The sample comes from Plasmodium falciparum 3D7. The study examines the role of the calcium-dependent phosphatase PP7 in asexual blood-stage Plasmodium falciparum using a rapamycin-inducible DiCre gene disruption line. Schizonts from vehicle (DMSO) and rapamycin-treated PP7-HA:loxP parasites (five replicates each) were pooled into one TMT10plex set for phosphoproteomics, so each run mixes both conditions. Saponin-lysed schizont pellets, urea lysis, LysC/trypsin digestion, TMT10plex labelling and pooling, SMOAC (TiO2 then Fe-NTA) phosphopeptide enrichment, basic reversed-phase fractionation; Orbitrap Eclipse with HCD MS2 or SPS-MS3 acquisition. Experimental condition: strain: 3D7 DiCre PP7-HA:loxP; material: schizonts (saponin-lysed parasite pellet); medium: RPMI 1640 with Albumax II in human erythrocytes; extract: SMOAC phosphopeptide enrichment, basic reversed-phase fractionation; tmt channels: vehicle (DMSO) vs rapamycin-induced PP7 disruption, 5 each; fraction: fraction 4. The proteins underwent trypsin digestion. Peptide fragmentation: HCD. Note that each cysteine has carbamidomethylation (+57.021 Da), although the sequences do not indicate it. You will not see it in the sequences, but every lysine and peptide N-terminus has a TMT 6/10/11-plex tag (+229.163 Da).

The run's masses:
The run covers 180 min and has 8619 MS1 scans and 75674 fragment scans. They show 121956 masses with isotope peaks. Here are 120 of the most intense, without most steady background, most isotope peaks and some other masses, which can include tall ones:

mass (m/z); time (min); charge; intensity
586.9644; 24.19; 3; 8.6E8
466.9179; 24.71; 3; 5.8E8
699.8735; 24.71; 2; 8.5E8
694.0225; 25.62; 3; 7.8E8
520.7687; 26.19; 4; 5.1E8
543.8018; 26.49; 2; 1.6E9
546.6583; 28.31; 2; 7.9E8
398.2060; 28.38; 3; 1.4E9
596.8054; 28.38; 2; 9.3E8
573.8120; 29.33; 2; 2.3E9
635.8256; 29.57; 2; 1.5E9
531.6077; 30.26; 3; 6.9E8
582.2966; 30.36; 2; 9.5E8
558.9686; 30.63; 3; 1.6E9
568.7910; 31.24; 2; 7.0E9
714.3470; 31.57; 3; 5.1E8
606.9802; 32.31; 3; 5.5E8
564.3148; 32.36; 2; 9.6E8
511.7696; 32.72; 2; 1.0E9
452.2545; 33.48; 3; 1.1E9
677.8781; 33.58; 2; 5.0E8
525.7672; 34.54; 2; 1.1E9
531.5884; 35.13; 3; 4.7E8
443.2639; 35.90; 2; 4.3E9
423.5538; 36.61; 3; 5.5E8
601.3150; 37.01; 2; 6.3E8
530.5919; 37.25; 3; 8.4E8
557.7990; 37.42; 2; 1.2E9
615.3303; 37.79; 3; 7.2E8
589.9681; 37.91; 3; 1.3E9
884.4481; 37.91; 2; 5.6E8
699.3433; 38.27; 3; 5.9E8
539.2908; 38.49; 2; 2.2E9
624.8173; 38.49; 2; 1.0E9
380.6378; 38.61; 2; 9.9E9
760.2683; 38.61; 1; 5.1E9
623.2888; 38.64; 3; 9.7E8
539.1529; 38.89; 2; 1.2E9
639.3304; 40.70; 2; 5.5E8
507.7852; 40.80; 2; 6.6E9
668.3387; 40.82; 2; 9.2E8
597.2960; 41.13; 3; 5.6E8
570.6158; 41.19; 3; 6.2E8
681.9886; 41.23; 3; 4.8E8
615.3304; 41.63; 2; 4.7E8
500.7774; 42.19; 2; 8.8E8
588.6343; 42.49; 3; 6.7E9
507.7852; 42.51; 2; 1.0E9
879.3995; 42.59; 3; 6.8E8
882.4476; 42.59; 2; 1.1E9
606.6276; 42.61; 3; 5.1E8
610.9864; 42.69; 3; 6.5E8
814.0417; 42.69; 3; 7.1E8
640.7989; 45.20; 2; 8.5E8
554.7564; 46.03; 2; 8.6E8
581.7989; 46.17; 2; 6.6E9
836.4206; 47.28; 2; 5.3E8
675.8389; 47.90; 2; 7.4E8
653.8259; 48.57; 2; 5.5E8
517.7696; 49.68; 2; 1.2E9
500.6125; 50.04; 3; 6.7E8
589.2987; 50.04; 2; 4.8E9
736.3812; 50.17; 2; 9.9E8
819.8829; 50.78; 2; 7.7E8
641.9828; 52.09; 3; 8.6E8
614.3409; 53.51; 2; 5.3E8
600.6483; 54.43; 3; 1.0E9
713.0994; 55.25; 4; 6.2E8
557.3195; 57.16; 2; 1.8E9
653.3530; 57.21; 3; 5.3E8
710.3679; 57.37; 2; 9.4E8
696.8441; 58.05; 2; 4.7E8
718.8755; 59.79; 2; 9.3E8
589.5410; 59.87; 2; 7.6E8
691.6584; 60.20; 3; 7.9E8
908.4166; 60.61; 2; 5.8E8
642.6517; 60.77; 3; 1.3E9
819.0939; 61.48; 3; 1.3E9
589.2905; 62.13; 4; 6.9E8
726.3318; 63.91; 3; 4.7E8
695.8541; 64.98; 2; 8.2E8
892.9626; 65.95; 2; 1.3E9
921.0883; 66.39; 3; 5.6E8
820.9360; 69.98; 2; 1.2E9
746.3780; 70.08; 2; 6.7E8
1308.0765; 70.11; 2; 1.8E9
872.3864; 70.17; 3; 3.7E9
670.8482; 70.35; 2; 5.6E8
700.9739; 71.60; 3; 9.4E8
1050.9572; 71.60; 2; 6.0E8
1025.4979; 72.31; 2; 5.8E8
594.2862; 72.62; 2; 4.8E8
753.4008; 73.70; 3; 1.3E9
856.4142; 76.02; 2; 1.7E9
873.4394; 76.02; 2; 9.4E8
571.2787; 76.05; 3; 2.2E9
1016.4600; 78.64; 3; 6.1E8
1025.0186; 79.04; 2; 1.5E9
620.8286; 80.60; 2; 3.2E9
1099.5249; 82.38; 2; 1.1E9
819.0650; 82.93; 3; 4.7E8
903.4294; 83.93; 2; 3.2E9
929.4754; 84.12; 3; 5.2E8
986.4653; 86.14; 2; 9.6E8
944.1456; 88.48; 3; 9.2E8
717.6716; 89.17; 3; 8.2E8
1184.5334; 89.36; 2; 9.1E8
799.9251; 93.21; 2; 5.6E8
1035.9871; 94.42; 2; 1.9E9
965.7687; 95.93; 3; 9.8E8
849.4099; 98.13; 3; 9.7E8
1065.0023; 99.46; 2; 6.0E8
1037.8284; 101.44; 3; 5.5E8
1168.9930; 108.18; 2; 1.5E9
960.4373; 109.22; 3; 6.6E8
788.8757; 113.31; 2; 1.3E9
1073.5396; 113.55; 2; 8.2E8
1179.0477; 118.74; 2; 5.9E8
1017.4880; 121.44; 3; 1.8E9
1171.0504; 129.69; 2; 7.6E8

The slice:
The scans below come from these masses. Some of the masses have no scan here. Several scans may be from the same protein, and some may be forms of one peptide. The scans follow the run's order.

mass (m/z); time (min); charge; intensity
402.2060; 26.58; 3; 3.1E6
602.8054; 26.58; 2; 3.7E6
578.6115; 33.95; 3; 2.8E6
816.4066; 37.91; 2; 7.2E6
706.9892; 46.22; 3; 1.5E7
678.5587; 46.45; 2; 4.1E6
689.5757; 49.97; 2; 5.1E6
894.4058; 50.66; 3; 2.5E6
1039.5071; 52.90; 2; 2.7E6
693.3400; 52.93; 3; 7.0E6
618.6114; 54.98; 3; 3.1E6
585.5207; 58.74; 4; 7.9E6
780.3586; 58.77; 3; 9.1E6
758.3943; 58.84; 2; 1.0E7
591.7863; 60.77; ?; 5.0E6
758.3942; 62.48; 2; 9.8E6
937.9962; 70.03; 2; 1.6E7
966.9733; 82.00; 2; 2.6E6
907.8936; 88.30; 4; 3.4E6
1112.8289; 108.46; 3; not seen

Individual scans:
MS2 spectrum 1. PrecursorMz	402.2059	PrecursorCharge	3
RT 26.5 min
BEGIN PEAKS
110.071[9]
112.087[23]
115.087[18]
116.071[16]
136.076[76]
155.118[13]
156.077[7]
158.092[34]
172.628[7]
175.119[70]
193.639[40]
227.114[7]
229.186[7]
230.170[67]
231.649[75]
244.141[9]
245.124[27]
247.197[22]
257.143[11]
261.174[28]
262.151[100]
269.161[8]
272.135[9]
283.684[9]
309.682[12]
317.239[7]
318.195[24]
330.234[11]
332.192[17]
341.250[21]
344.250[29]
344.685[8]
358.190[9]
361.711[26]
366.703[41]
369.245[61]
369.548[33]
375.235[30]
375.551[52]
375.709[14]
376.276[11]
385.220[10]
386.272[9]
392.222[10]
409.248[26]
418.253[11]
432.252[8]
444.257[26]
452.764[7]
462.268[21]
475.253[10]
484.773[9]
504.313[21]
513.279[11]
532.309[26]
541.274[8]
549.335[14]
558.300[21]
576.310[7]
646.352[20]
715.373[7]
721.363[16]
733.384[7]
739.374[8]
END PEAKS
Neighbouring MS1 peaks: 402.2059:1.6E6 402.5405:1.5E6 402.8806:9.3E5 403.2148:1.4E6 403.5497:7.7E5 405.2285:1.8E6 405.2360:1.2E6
Candidates: {"RYNS(+79.97)LSR": 0.98}
Ion assignments: [(112.087, "immonium R-NH3"), (136.076, "immonium Y"), (158.092, "y1-NH3"), (175.119, "y1"), (193.639, "b1++"), (230.170, "intact tag"), (244.141, "y2-H2O"), (245.124, "y2-NH3"), (262.151, "y2"), (332.192, "b3++"), (366.703, "b4-H3PO4++"), (369.548, "precursor-H3PO4+++"), (375.235, "y3"), (386.272, "b1"), (444.257, "y4-H3PO4"), (532.309, "b2-NH3"), (549.335, "b2"), (558.300, "y5-H3PO4"), (646.352, "b3-NH3"), (721.363, "y6-H3PO4")]

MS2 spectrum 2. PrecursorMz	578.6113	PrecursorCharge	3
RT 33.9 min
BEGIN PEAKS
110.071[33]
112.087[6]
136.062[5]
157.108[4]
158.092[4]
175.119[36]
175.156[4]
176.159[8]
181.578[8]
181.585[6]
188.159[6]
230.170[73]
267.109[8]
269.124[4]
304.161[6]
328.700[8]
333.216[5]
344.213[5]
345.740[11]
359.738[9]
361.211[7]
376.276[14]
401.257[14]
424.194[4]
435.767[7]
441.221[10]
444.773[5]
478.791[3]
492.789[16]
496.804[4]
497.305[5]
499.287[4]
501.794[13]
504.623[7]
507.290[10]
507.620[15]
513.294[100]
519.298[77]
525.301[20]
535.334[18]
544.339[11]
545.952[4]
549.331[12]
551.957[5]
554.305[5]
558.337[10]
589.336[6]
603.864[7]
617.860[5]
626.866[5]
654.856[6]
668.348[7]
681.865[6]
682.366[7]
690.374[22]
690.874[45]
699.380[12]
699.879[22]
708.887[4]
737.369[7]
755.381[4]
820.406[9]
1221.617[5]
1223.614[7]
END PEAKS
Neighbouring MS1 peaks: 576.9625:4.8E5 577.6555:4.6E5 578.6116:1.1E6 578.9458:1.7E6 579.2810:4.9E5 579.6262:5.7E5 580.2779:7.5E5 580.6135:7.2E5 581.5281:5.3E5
Candidates: {"MKT(+79.97)S(+79.97)NIHER": 0.99}
Ion assignments: [(110.071, "immonium H"), (112.087, "immonium R-NH3"), (157.108, "y1-H2O"), (158.092, "y1-NH3"), (175.119, "y1"), (230.170, "intact tag"), (304.161, "y2"), (333.216, "a1"), (359.738, "b2++"), (361.211, "b1"), (401.257, "b3-H3PO4++"), (424.194, "y3-NH3"), (441.221, "y3"), (545.952, "precursor-H3PO4+++"), (554.305, "y4"), (668.348, "y5"), (737.369, "y6-H3PO4")]

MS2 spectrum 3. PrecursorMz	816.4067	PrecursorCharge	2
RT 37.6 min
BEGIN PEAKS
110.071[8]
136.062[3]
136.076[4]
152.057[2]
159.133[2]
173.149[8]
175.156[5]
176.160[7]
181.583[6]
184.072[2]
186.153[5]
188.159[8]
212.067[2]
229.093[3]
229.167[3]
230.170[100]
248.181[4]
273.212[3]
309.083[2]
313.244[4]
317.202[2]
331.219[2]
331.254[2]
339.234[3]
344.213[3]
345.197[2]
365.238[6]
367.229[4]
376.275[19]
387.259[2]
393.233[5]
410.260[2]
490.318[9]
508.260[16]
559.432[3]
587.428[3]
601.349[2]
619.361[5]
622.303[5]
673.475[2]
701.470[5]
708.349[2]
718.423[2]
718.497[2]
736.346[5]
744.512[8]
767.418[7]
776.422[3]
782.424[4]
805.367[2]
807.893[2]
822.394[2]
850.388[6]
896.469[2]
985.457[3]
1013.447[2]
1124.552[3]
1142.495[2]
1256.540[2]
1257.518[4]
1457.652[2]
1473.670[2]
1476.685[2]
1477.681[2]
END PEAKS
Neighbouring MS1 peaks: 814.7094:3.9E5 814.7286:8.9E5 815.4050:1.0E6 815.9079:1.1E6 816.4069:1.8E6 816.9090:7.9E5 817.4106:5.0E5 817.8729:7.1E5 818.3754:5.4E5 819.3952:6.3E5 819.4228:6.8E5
Candidates: {"YDNNNYENK": 0.99}
Ion assignments: [(136.076, "immonium Y"), (230.170, "intact tag"), (365.238, "a1"), (376.275, "y1"), (393.233, "b1"), (490.318, "y2"), (508.260, "b2"), (601.349, "y3-H2O"), (619.361, "y3"), (622.303, "b3"), (708.349, "a4"), (736.346, "b4"), (782.424, "y4"), (807.893, "precursor-NH3++"), (822.394, "a5"), (850.388, "b5"), (896.469, "y5"), (985.457, "a6"), (1013.447, "b6"), (1124.552, "y7"), (1142.495, "b7"), (1256.540, "b8")]

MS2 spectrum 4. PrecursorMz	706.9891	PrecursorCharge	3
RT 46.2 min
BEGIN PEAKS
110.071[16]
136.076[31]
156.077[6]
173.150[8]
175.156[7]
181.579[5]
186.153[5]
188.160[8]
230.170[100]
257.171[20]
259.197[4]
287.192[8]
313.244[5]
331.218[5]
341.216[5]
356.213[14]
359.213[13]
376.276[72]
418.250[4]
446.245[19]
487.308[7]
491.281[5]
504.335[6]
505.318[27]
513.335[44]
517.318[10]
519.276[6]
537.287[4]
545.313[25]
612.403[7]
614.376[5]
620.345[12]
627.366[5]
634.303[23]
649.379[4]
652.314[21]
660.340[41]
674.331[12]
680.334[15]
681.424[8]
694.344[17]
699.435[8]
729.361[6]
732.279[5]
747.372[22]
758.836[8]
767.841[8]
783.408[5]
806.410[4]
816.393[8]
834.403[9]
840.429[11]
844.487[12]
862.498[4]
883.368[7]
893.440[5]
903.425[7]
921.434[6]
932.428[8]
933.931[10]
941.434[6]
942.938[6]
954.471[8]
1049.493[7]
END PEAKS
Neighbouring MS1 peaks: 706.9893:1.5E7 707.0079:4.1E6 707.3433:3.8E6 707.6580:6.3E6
Candidates: {"GS(+79.97)YDYNRNGYDEK": 0.99}
Ion assignments: [(136.076, "immonium Y"), (230.170, "intact tag"), (259.197, "a1"), (287.192, "b1"), (356.213, "b2-H3PO4"), (376.276, "y1"), (487.308, "y2-H2O"), (505.318, "y2"), (519.276, "b3-H3PO4"), (620.345, "y3"), (634.303, "b4-H3PO4"), (674.331, "precursor-H3PO4+++"), (694.344, "y9++"), (732.279, "b4"), (758.836, "b11-H3PO4++"), (783.408, "y4"), (840.429, "y5"), (954.471, "y6")]

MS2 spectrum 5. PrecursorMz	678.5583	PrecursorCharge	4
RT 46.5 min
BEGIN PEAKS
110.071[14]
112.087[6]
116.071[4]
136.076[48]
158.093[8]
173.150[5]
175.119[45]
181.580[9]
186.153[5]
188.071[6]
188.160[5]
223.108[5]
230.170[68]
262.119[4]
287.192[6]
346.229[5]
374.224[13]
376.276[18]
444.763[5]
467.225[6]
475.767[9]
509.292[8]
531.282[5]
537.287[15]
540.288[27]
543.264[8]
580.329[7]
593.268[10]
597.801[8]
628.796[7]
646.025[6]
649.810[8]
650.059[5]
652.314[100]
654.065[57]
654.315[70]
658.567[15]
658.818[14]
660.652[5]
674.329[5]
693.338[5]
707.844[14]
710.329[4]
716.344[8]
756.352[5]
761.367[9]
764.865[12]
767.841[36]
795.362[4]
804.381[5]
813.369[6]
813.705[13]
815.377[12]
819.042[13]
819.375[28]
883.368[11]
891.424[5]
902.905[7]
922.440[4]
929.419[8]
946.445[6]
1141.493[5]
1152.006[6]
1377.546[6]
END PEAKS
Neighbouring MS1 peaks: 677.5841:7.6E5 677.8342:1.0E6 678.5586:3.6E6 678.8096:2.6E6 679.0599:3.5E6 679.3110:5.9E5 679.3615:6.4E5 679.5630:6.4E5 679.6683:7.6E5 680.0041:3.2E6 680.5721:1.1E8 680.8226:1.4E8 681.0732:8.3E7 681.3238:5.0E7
Candidates: {"GSYDYNRNGYDEKGS(+79.97)YER": 0.99}
Ion assignments: [(112.087, "immonium R-NH3"), (136.076, "immonium Y"), (158.093, "y1-NH3"), (175.119, "y1"), (230.170, "intact tag"), (287.192, "b1"), (346.229, "a2"), (374.224, "b2"), (467.225, "y3"), (475.767, "y6-H3PO4++"), (509.292, "a3"), (537.287, "b3"), (540.288, "y7-H3PO4++"), (543.264, "b7++"), (593.268, "y5-H3PO4"), (597.801, "y8-H3PO4++"), (628.796, "b9++"), (652.314, "b4"), (654.065, "precursor-H3PO4++++"), (654.315, "precursor-H3PO4++++ iso1"), (674.329, "b13+++"), (693.338, "b14+++"), (707.844, "y10-H3PO4++"), (710.329, "b10++"), (764.865, "y11-H3PO4++"), (767.841, "b11++"), (815.377, "b5"), (929.419, "b6")]

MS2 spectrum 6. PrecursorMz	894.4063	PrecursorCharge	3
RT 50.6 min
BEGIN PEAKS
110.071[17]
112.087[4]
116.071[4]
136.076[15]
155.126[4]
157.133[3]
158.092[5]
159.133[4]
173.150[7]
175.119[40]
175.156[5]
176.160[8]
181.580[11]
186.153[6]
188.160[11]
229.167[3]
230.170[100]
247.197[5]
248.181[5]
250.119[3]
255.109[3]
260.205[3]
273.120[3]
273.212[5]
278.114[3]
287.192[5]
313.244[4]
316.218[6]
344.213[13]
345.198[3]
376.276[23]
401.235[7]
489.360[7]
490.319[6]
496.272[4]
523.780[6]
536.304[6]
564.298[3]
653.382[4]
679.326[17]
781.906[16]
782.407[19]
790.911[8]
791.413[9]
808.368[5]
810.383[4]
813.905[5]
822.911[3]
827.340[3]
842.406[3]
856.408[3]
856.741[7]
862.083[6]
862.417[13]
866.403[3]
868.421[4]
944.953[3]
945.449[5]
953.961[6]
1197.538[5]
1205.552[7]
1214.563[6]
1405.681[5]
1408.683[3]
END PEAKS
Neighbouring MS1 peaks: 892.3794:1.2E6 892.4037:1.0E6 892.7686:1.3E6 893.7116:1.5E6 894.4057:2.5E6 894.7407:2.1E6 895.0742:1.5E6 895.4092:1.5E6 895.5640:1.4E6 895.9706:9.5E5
Candidates: {"NGYDEKGS(+79.97)YERNYNYDR": 0.45, "NGYDEKGSY(+79.97)ERNYNYDR": 0.25, "NGYDEKGSYERNY(+79.97)NYDR": 0.15}
Positional isomers that this scan does not fully resolve.
Ion assignments for the leading candidate: [(112.087, "immonium R-NH3"), (136.076, "immonium Y"), (158.092, "y1-NH3"), (175.119, "y1"), (230.170, "intact tag"), (273.120, "y2-NH3"), (316.218, "a1"), (344.213, "b1"), (401.235, "b2"), (536.304, "a3"), (564.298, "b3"), (679.326, "b4"), (808.368, "b5"), (827.340, "y6-NH3")]

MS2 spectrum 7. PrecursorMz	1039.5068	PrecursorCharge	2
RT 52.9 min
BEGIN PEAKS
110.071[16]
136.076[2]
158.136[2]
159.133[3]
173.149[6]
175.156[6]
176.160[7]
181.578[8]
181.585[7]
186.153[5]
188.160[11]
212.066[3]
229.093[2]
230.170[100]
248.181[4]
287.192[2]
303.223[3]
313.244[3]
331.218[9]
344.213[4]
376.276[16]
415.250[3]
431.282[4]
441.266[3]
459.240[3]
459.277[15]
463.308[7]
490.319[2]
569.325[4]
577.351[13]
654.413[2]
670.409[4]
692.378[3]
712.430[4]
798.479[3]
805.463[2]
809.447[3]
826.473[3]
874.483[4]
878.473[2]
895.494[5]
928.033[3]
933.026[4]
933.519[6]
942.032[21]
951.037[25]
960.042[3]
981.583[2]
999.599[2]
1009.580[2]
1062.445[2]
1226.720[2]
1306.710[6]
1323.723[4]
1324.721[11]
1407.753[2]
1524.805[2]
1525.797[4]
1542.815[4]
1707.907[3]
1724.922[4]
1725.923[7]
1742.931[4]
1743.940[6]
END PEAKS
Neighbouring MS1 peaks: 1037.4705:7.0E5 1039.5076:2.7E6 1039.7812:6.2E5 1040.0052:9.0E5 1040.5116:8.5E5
Candidates: {"TQPRNS(+79.97)LS(+79.97)IDNSK": 0.99}
Ion assignments: [(230.170, "intact tag"), (303.223, "a1"), (331.218, "b1"), (376.276, "y1"), (431.282, "a2"), (441.266, "b2-H2O"), (459.277, "b2"), (463.308, "y2"), (577.351, "y3"), (692.378, "y4"), (712.430, "b4"), (798.479, "a5"), (805.463, "y5"), (809.447, "b5-NH3"), (826.473, "b5"), (874.483, "y6-H3PO4"), (895.494, "b6-H3PO4")]

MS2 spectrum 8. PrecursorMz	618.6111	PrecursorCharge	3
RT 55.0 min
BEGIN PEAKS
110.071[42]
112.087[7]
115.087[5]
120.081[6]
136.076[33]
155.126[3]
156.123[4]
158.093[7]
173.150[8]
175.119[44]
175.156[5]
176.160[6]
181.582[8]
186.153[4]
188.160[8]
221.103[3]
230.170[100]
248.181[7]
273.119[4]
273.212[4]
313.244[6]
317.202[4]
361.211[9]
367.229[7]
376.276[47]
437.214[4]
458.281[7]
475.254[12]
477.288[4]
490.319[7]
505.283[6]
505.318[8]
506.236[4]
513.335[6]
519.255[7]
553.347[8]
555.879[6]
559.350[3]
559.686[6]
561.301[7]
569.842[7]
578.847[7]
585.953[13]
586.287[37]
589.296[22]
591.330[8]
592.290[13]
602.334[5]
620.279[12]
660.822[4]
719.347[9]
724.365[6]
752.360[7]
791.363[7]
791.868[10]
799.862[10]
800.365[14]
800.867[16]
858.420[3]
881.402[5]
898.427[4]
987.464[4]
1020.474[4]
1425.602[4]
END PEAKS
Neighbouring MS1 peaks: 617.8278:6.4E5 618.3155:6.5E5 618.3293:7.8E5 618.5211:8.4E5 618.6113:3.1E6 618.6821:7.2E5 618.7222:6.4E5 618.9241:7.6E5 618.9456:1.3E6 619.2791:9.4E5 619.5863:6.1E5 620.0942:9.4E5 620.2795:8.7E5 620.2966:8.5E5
Candidates: {"MNNYERVNS(+79.97)FDR": 0.99}
Ion assignments: [(112.087, "immonium R-NH3"), (120.081, "immonium F"), (136.076, "immonium Y"), (158.093, "y1-NH3"), (175.119, "y1"), (230.170, "intact tag"), (273.119, "y2-NH3"), (361.211, "b1"), (437.214, "y3"), (475.254, "b2"), (506.236, "y4-H3PO4"), (519.255, "b6++"), (561.301, "a3"), (585.953, "precursor-H3PO4+++"), (589.296, "b3"), (620.279, "y5-H3PO4"), (719.347, "y6-H3PO4"), (724.365, "a4"), (752.360, "b4"), (791.363, "b11-H3PO4++"), (791.868, "b11-H3PO4++ iso1"), (881.402, "b5"), (1020.474, "b6-NH3")]

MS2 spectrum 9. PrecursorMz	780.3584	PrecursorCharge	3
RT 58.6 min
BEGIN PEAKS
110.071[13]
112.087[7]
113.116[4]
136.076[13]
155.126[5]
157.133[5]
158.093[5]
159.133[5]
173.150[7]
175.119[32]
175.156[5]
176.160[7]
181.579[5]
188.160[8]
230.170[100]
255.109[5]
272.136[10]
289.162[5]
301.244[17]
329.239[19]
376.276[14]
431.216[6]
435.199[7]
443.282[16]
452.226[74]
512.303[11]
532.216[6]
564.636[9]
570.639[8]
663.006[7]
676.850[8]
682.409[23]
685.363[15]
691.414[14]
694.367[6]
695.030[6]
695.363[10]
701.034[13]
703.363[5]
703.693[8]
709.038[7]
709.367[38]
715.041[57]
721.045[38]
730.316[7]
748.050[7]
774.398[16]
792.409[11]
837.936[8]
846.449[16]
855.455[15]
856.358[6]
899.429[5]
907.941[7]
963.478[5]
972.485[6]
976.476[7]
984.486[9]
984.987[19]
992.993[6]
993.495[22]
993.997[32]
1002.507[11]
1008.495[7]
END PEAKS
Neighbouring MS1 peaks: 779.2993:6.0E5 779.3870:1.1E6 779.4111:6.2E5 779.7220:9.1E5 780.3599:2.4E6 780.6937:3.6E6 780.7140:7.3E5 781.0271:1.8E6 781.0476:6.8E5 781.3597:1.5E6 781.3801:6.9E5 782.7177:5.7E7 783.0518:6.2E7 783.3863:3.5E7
Candidates: {"VNS(+79.97)FDRKGS(+79.97)YDYNR": 0.99}
Ion assignments: [(112.087, "immonium R-NH3"), (136.076, "immonium Y"), (158.093, "y1-NH3"), (175.119, "y1"), (230.170, "intact tag"), (272.136, "y2-NH3"), (289.162, "y2"), (301.244, "a1"), (329.239, "b1"), (435.199, "y3-NH3"), (443.282, "b2"), (452.226, "y3"), (512.303, "b3-H3PO4"), (685.363, "y9-H3PO4++"), (730.316, "y5"), (774.398, "b5-H3PO4"), (856.358, "y7-H3PO4")]

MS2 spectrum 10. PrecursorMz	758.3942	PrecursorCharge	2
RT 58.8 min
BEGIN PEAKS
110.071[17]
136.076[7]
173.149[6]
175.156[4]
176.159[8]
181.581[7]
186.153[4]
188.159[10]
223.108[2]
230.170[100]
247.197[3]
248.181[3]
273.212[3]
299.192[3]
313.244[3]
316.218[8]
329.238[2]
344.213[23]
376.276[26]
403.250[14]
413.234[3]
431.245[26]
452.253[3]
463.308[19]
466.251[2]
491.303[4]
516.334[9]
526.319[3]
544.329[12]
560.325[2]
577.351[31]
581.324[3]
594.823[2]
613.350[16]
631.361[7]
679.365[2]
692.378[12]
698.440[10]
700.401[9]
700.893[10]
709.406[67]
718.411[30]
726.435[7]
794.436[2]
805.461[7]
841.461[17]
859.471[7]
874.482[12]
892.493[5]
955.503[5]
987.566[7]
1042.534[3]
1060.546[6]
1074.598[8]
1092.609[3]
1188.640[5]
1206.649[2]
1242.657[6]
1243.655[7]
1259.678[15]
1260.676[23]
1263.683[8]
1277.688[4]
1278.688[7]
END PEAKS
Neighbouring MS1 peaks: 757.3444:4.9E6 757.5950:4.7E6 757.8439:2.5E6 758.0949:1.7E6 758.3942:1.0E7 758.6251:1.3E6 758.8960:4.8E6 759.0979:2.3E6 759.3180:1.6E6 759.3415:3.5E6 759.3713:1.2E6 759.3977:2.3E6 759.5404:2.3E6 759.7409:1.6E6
Relative to scan 7, the neutral mass is about 562.23 Da lighter. Recurring here: scan 7's y1, y2, y3, y4 and y5.
Candidates: {"NSLS(+79.97)IDNSK": 0.99}
Ion assignments: [(230.170, "intact tag"), (316.218, "a1"), (344.213, "b1"), (376.276, "y1"), (403.250, "a2"), (413.234, "b2-H2O"), (431.245, "b2"), (463.308, "y2"), (516.334, "a3"), (526.319, "b3-H2O"), (544.329, "b3"), (560.325, "y3-NH3"), (577.351, "y3"), (613.350, "b4-H3PO4"), (692.378, "y4"), (709.406, "precursor-H3PO4++"), (726.435, "b5-H3PO4"), (805.461, "y5"), (841.461, "b6-H3PO4"), (874.482, "y6-H3PO4"), (955.503, "b7-H3PO4"), (987.566, "y7-H3PO4"), (1042.534, "b8-H3PO4"), (1074.598, "y8-H3PO4")]

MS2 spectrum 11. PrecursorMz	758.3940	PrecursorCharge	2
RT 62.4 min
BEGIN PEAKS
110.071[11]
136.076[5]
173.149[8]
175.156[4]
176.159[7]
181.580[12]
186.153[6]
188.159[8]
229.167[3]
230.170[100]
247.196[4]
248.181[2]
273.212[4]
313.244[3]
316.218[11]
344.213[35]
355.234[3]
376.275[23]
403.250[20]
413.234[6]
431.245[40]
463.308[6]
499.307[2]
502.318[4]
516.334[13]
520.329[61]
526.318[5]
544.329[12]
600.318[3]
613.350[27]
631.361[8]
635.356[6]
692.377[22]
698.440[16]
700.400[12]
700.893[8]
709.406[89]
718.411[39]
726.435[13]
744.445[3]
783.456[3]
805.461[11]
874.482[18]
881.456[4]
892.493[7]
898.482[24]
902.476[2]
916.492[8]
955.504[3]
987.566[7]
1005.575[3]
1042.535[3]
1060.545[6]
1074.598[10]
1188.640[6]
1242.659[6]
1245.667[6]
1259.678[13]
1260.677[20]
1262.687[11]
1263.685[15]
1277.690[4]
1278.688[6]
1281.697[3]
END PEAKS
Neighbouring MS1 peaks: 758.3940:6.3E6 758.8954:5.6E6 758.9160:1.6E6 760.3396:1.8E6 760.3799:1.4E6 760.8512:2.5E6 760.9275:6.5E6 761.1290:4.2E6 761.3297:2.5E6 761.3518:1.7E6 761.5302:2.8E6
Same precursor as scan 10, but 4 min later. Recurring here: that scan's b1, b2, b3, y1, y2, y4 and y5.
Candidates: {"NSLS(+79.97)IDNSK": 0.99}
Ion assignments: [(230.170, "intact tag"), (316.218, "a1"), (344.213, "b1"), (376.275, "y1"), (403.250, "a2"), (413.234, "b2-H2O"), (431.245, "b2"), (463.308, "y2"), (516.334, "a3"), (526.318, "b3-H2O"), (544.329, "b3"), (613.350, "b4-H3PO4"), (692.377, "y4"), (709.406, "precursor-H3PO4++"), (726.435, "b5-H3PO4"), (805.461, "y5"), (874.482, "y6-H3PO4"), (955.504, "b7-H3PO4"), (987.566, "y7-H3PO4"), (1042.535, "b8-H3PO4"), (1074.598, "y8-H3PO4")]

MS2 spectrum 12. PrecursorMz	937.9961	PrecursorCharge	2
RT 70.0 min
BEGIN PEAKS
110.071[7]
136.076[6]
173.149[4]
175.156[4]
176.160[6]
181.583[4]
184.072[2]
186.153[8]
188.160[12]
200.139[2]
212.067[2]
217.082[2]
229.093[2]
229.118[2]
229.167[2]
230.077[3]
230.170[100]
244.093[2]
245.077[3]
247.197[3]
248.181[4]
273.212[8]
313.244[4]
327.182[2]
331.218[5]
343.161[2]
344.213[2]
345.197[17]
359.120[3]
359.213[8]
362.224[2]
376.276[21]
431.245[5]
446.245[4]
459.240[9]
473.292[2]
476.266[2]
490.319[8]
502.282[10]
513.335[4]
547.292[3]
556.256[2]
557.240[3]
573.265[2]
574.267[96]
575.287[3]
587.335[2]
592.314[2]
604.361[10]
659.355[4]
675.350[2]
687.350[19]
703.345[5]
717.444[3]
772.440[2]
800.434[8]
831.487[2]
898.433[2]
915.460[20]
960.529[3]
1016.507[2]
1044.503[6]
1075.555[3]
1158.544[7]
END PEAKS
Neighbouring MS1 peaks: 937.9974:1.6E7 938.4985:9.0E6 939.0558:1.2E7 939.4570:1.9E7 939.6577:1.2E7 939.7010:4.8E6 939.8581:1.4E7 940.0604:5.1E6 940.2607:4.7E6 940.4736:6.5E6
Candidates: {"DNDIIDENINNK": 0.99}
Ion assignments: [(217.082, "DE-CO internal"), (229.093, "NN internal"), (229.118, "DI internal"), (230.077, "ND internal"), (230.170, "intact tag"), (244.093, "EN internal"), (245.077, "DE internal"), (343.161, "NDI internal"), (345.197, "b1"), (359.120, "DEN internal"), (376.276, "y1"), (431.245, "a2"), (459.240, "b2"), (473.292, "y2-NH3"), (490.319, "y2"), (556.256, "b3-H2O"), (557.240, "b3-NH3"), (574.267, "b3"), (587.335, "y3-NH3"), (604.361, "y3"), (659.355, "a4"), (687.350, "b4"), (717.444, "y4"), (772.440, "a5"), (800.434, "b5"), (831.487, "y5"), (898.433, "b6-NH3"), (915.460, "b6"), (960.529, "y6"), (1016.507, "a7"), (1044.503, "b7"), (1075.555, "y7"), (1158.544, "b8")]

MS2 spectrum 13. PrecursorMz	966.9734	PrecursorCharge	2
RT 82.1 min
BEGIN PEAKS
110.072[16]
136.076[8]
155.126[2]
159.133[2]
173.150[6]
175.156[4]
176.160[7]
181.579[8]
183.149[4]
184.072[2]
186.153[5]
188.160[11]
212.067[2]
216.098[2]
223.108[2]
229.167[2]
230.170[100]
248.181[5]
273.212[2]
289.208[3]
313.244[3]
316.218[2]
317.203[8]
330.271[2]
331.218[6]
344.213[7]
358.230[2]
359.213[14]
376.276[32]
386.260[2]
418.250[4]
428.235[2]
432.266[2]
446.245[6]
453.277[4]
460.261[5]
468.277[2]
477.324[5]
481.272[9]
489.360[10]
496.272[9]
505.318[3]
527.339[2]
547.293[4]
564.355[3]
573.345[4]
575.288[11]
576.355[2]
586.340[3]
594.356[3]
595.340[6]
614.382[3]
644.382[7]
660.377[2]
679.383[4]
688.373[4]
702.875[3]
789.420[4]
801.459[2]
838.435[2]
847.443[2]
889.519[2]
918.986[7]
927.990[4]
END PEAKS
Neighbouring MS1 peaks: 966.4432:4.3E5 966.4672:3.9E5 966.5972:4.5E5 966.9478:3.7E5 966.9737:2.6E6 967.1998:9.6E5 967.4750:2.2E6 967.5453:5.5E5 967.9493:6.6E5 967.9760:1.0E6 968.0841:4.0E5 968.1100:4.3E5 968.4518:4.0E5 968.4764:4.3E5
Candidates: {"SEELTMNNS(+79.97)ELK": 0.98}
Ion assignments: [(230.170, "intact tag"), (289.208, "a1"), (317.203, "b1"), (376.276, "y1"), (418.250, "a2"), (428.235, "b2-H2O"), (446.245, "b2"), (489.360, "y2"), (547.293, "a3"), (575.288, "b3"), (660.377, "a4"), (688.373, "b4"), (789.420, "b5")]

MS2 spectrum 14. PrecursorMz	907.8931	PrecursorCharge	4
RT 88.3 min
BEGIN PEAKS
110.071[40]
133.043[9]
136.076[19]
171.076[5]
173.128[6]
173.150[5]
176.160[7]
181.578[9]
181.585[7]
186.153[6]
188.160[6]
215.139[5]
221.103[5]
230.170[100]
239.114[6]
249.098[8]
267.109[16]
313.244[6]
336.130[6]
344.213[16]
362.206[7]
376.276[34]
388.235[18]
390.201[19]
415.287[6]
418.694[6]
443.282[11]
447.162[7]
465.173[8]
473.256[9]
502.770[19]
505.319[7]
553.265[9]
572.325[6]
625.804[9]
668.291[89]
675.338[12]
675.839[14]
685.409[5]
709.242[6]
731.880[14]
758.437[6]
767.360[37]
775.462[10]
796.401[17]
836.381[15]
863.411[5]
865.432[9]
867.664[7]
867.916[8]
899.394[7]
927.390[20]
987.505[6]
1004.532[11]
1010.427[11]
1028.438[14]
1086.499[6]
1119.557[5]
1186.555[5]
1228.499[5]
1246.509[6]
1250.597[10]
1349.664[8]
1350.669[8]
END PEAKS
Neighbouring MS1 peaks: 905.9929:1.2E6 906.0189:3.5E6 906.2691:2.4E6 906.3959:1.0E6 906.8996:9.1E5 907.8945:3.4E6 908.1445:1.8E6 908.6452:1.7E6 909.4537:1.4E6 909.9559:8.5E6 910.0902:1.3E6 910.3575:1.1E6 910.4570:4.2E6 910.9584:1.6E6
Candidates: {"CYDVCTMSLDES(+79.97)EHEIVMDNDNERK via the M+1 peak": 0.80, "CYDVCTMS(+79.97)LDESEHEIVMDNDNERK via the M+1 peak": 0.20}
Positional isomers that this scan does not fully resolve.
Ion assignments for the leading candidate: [(110.071, "immonium H"), (133.043, "immonium C(cam)"), (136.076, "immonium Y"), (230.170, "intact tag"), (239.114, "EH-CO internal"), (249.098, "EH-H2O internal"), (267.109, "EH internal"), (362.206, "a1"), (376.276, "y1"), (388.235, "y4++"), (390.201, "b1"), (502.770, "y6++"), (553.265, "b2"), (625.804, "y8++"), (668.291, "b3"), (675.338, "y9++"), (675.839, "y9++ iso1"), (731.880, "y10++"), (758.437, "y4-NH3"), (767.360, "b4"), (775.462, "y4"), (796.401, "y11++"), (899.394, "a5"), (927.390, "b5"), (987.505, "y6-NH3"), (1004.532, "y6"), (1010.427, "b6-H2O"), (1028.438, "b6"), (1119.557, "y7"), (1228.499, "b8-H2O"), (1246.509, "b8"), (1250.597, "y8"), (1349.664, "y9"), (1350.669, "y9 iso1")]

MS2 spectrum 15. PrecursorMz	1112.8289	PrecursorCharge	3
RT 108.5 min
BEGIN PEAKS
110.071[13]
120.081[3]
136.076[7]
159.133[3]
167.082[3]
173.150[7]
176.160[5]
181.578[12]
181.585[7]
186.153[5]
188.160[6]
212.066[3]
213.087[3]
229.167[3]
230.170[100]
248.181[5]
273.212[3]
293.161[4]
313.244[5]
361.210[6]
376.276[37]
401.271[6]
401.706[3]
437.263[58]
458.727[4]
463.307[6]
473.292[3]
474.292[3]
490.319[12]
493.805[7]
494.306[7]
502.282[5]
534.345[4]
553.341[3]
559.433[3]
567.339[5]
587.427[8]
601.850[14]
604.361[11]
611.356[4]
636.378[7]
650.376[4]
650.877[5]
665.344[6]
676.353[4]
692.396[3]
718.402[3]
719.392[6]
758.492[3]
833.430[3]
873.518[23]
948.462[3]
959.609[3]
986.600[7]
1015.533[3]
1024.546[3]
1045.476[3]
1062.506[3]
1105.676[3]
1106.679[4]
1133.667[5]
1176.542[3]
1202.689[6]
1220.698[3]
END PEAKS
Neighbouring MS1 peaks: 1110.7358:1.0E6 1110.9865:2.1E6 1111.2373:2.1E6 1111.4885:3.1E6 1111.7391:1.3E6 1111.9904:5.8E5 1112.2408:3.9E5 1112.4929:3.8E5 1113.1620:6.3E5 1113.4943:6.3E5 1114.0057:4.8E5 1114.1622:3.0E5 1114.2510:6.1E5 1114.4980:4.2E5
Candidates: unidentified

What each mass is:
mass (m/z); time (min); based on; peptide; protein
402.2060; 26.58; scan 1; RYNS(+79.97)LSR; Uncharacterized protein (Q8IKT9)
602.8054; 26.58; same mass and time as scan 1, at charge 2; RYNS(+79.97)LSR; Uncharacterized protein (Q8IKT9)
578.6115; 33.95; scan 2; MKT(+79.97)S(+79.97)NIHER; Uncharacterized protein (Q8I445)
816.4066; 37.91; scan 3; YDNNNYENK; Uncharacterized protein (Q8I445)
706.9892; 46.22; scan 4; GS(+79.97)YDYNRNGYDEK; Uncharacterized protein (Q8I445)
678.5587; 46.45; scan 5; GSYDYNRNGYDEKGS(+79.97)YER; Uncharacterized protein (Q8I445)
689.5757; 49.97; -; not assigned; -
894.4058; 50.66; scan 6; NGYDEKGS(+79.97)YERNYNYDR (site uncertain); Uncharacterized protein (Q8I445)
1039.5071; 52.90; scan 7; TQPRNS(+79.97)LS(+79.97)IDNSK; Uncharacterized protein (Q8IKT9)
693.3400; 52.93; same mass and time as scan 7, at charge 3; TQPRNS(+79.97)LS(+79.97)IDNSK; Uncharacterized protein (Q8IKT9)
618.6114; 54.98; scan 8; MNNYERVNS(+79.97)FDR; Uncharacterized protein (Q8I445)
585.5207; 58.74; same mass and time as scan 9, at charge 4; VNS(+79.97)FDRKGS(+79.97)YDYNR; Uncharacterized protein (Q8I445)
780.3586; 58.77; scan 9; VNS(+79.97)FDRKGS(+79.97)YDYNR; Uncharacterized protein (Q8I445)
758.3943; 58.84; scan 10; NSLS(+79.97)IDNSK; Uncharacterized protein (Q8IKT9)
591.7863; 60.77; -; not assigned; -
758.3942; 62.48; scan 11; NSLS(+79.97)IDNSK; Uncharacterized protein (Q8IKT9)
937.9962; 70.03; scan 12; DNDIIDENINNK; Uncharacterized protein (Q8I445)
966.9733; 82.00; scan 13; SEELTMNNS(+79.97)ELK; Uncharacterized protein (Q8I445)
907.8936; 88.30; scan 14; CYDVCTMSLDES(+79.97)EHEIVMDNDNERK via the M+1 peak (site uncertain); Uncharacterized protein (Q8IKT9)
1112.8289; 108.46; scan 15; not assigned; -

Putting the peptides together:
- Scans 1, 7, 10, 11 and 14: 4 peptides of Uncharacterized protein (PF3D7_1453900, Q8IKT9). These scans cover residues 125-149, 831-837 and 910-922 of its 961 residues.
- Scans 2, 3, 4, 5, 6, 8, 9, 12 and 13: 9 peptides of Uncharacterized protein (PF3D7_0505700, Q8I445). These scans cover residues 45-53, 81-92, 738-774, 901-912 and 914-922 of its 924 residues.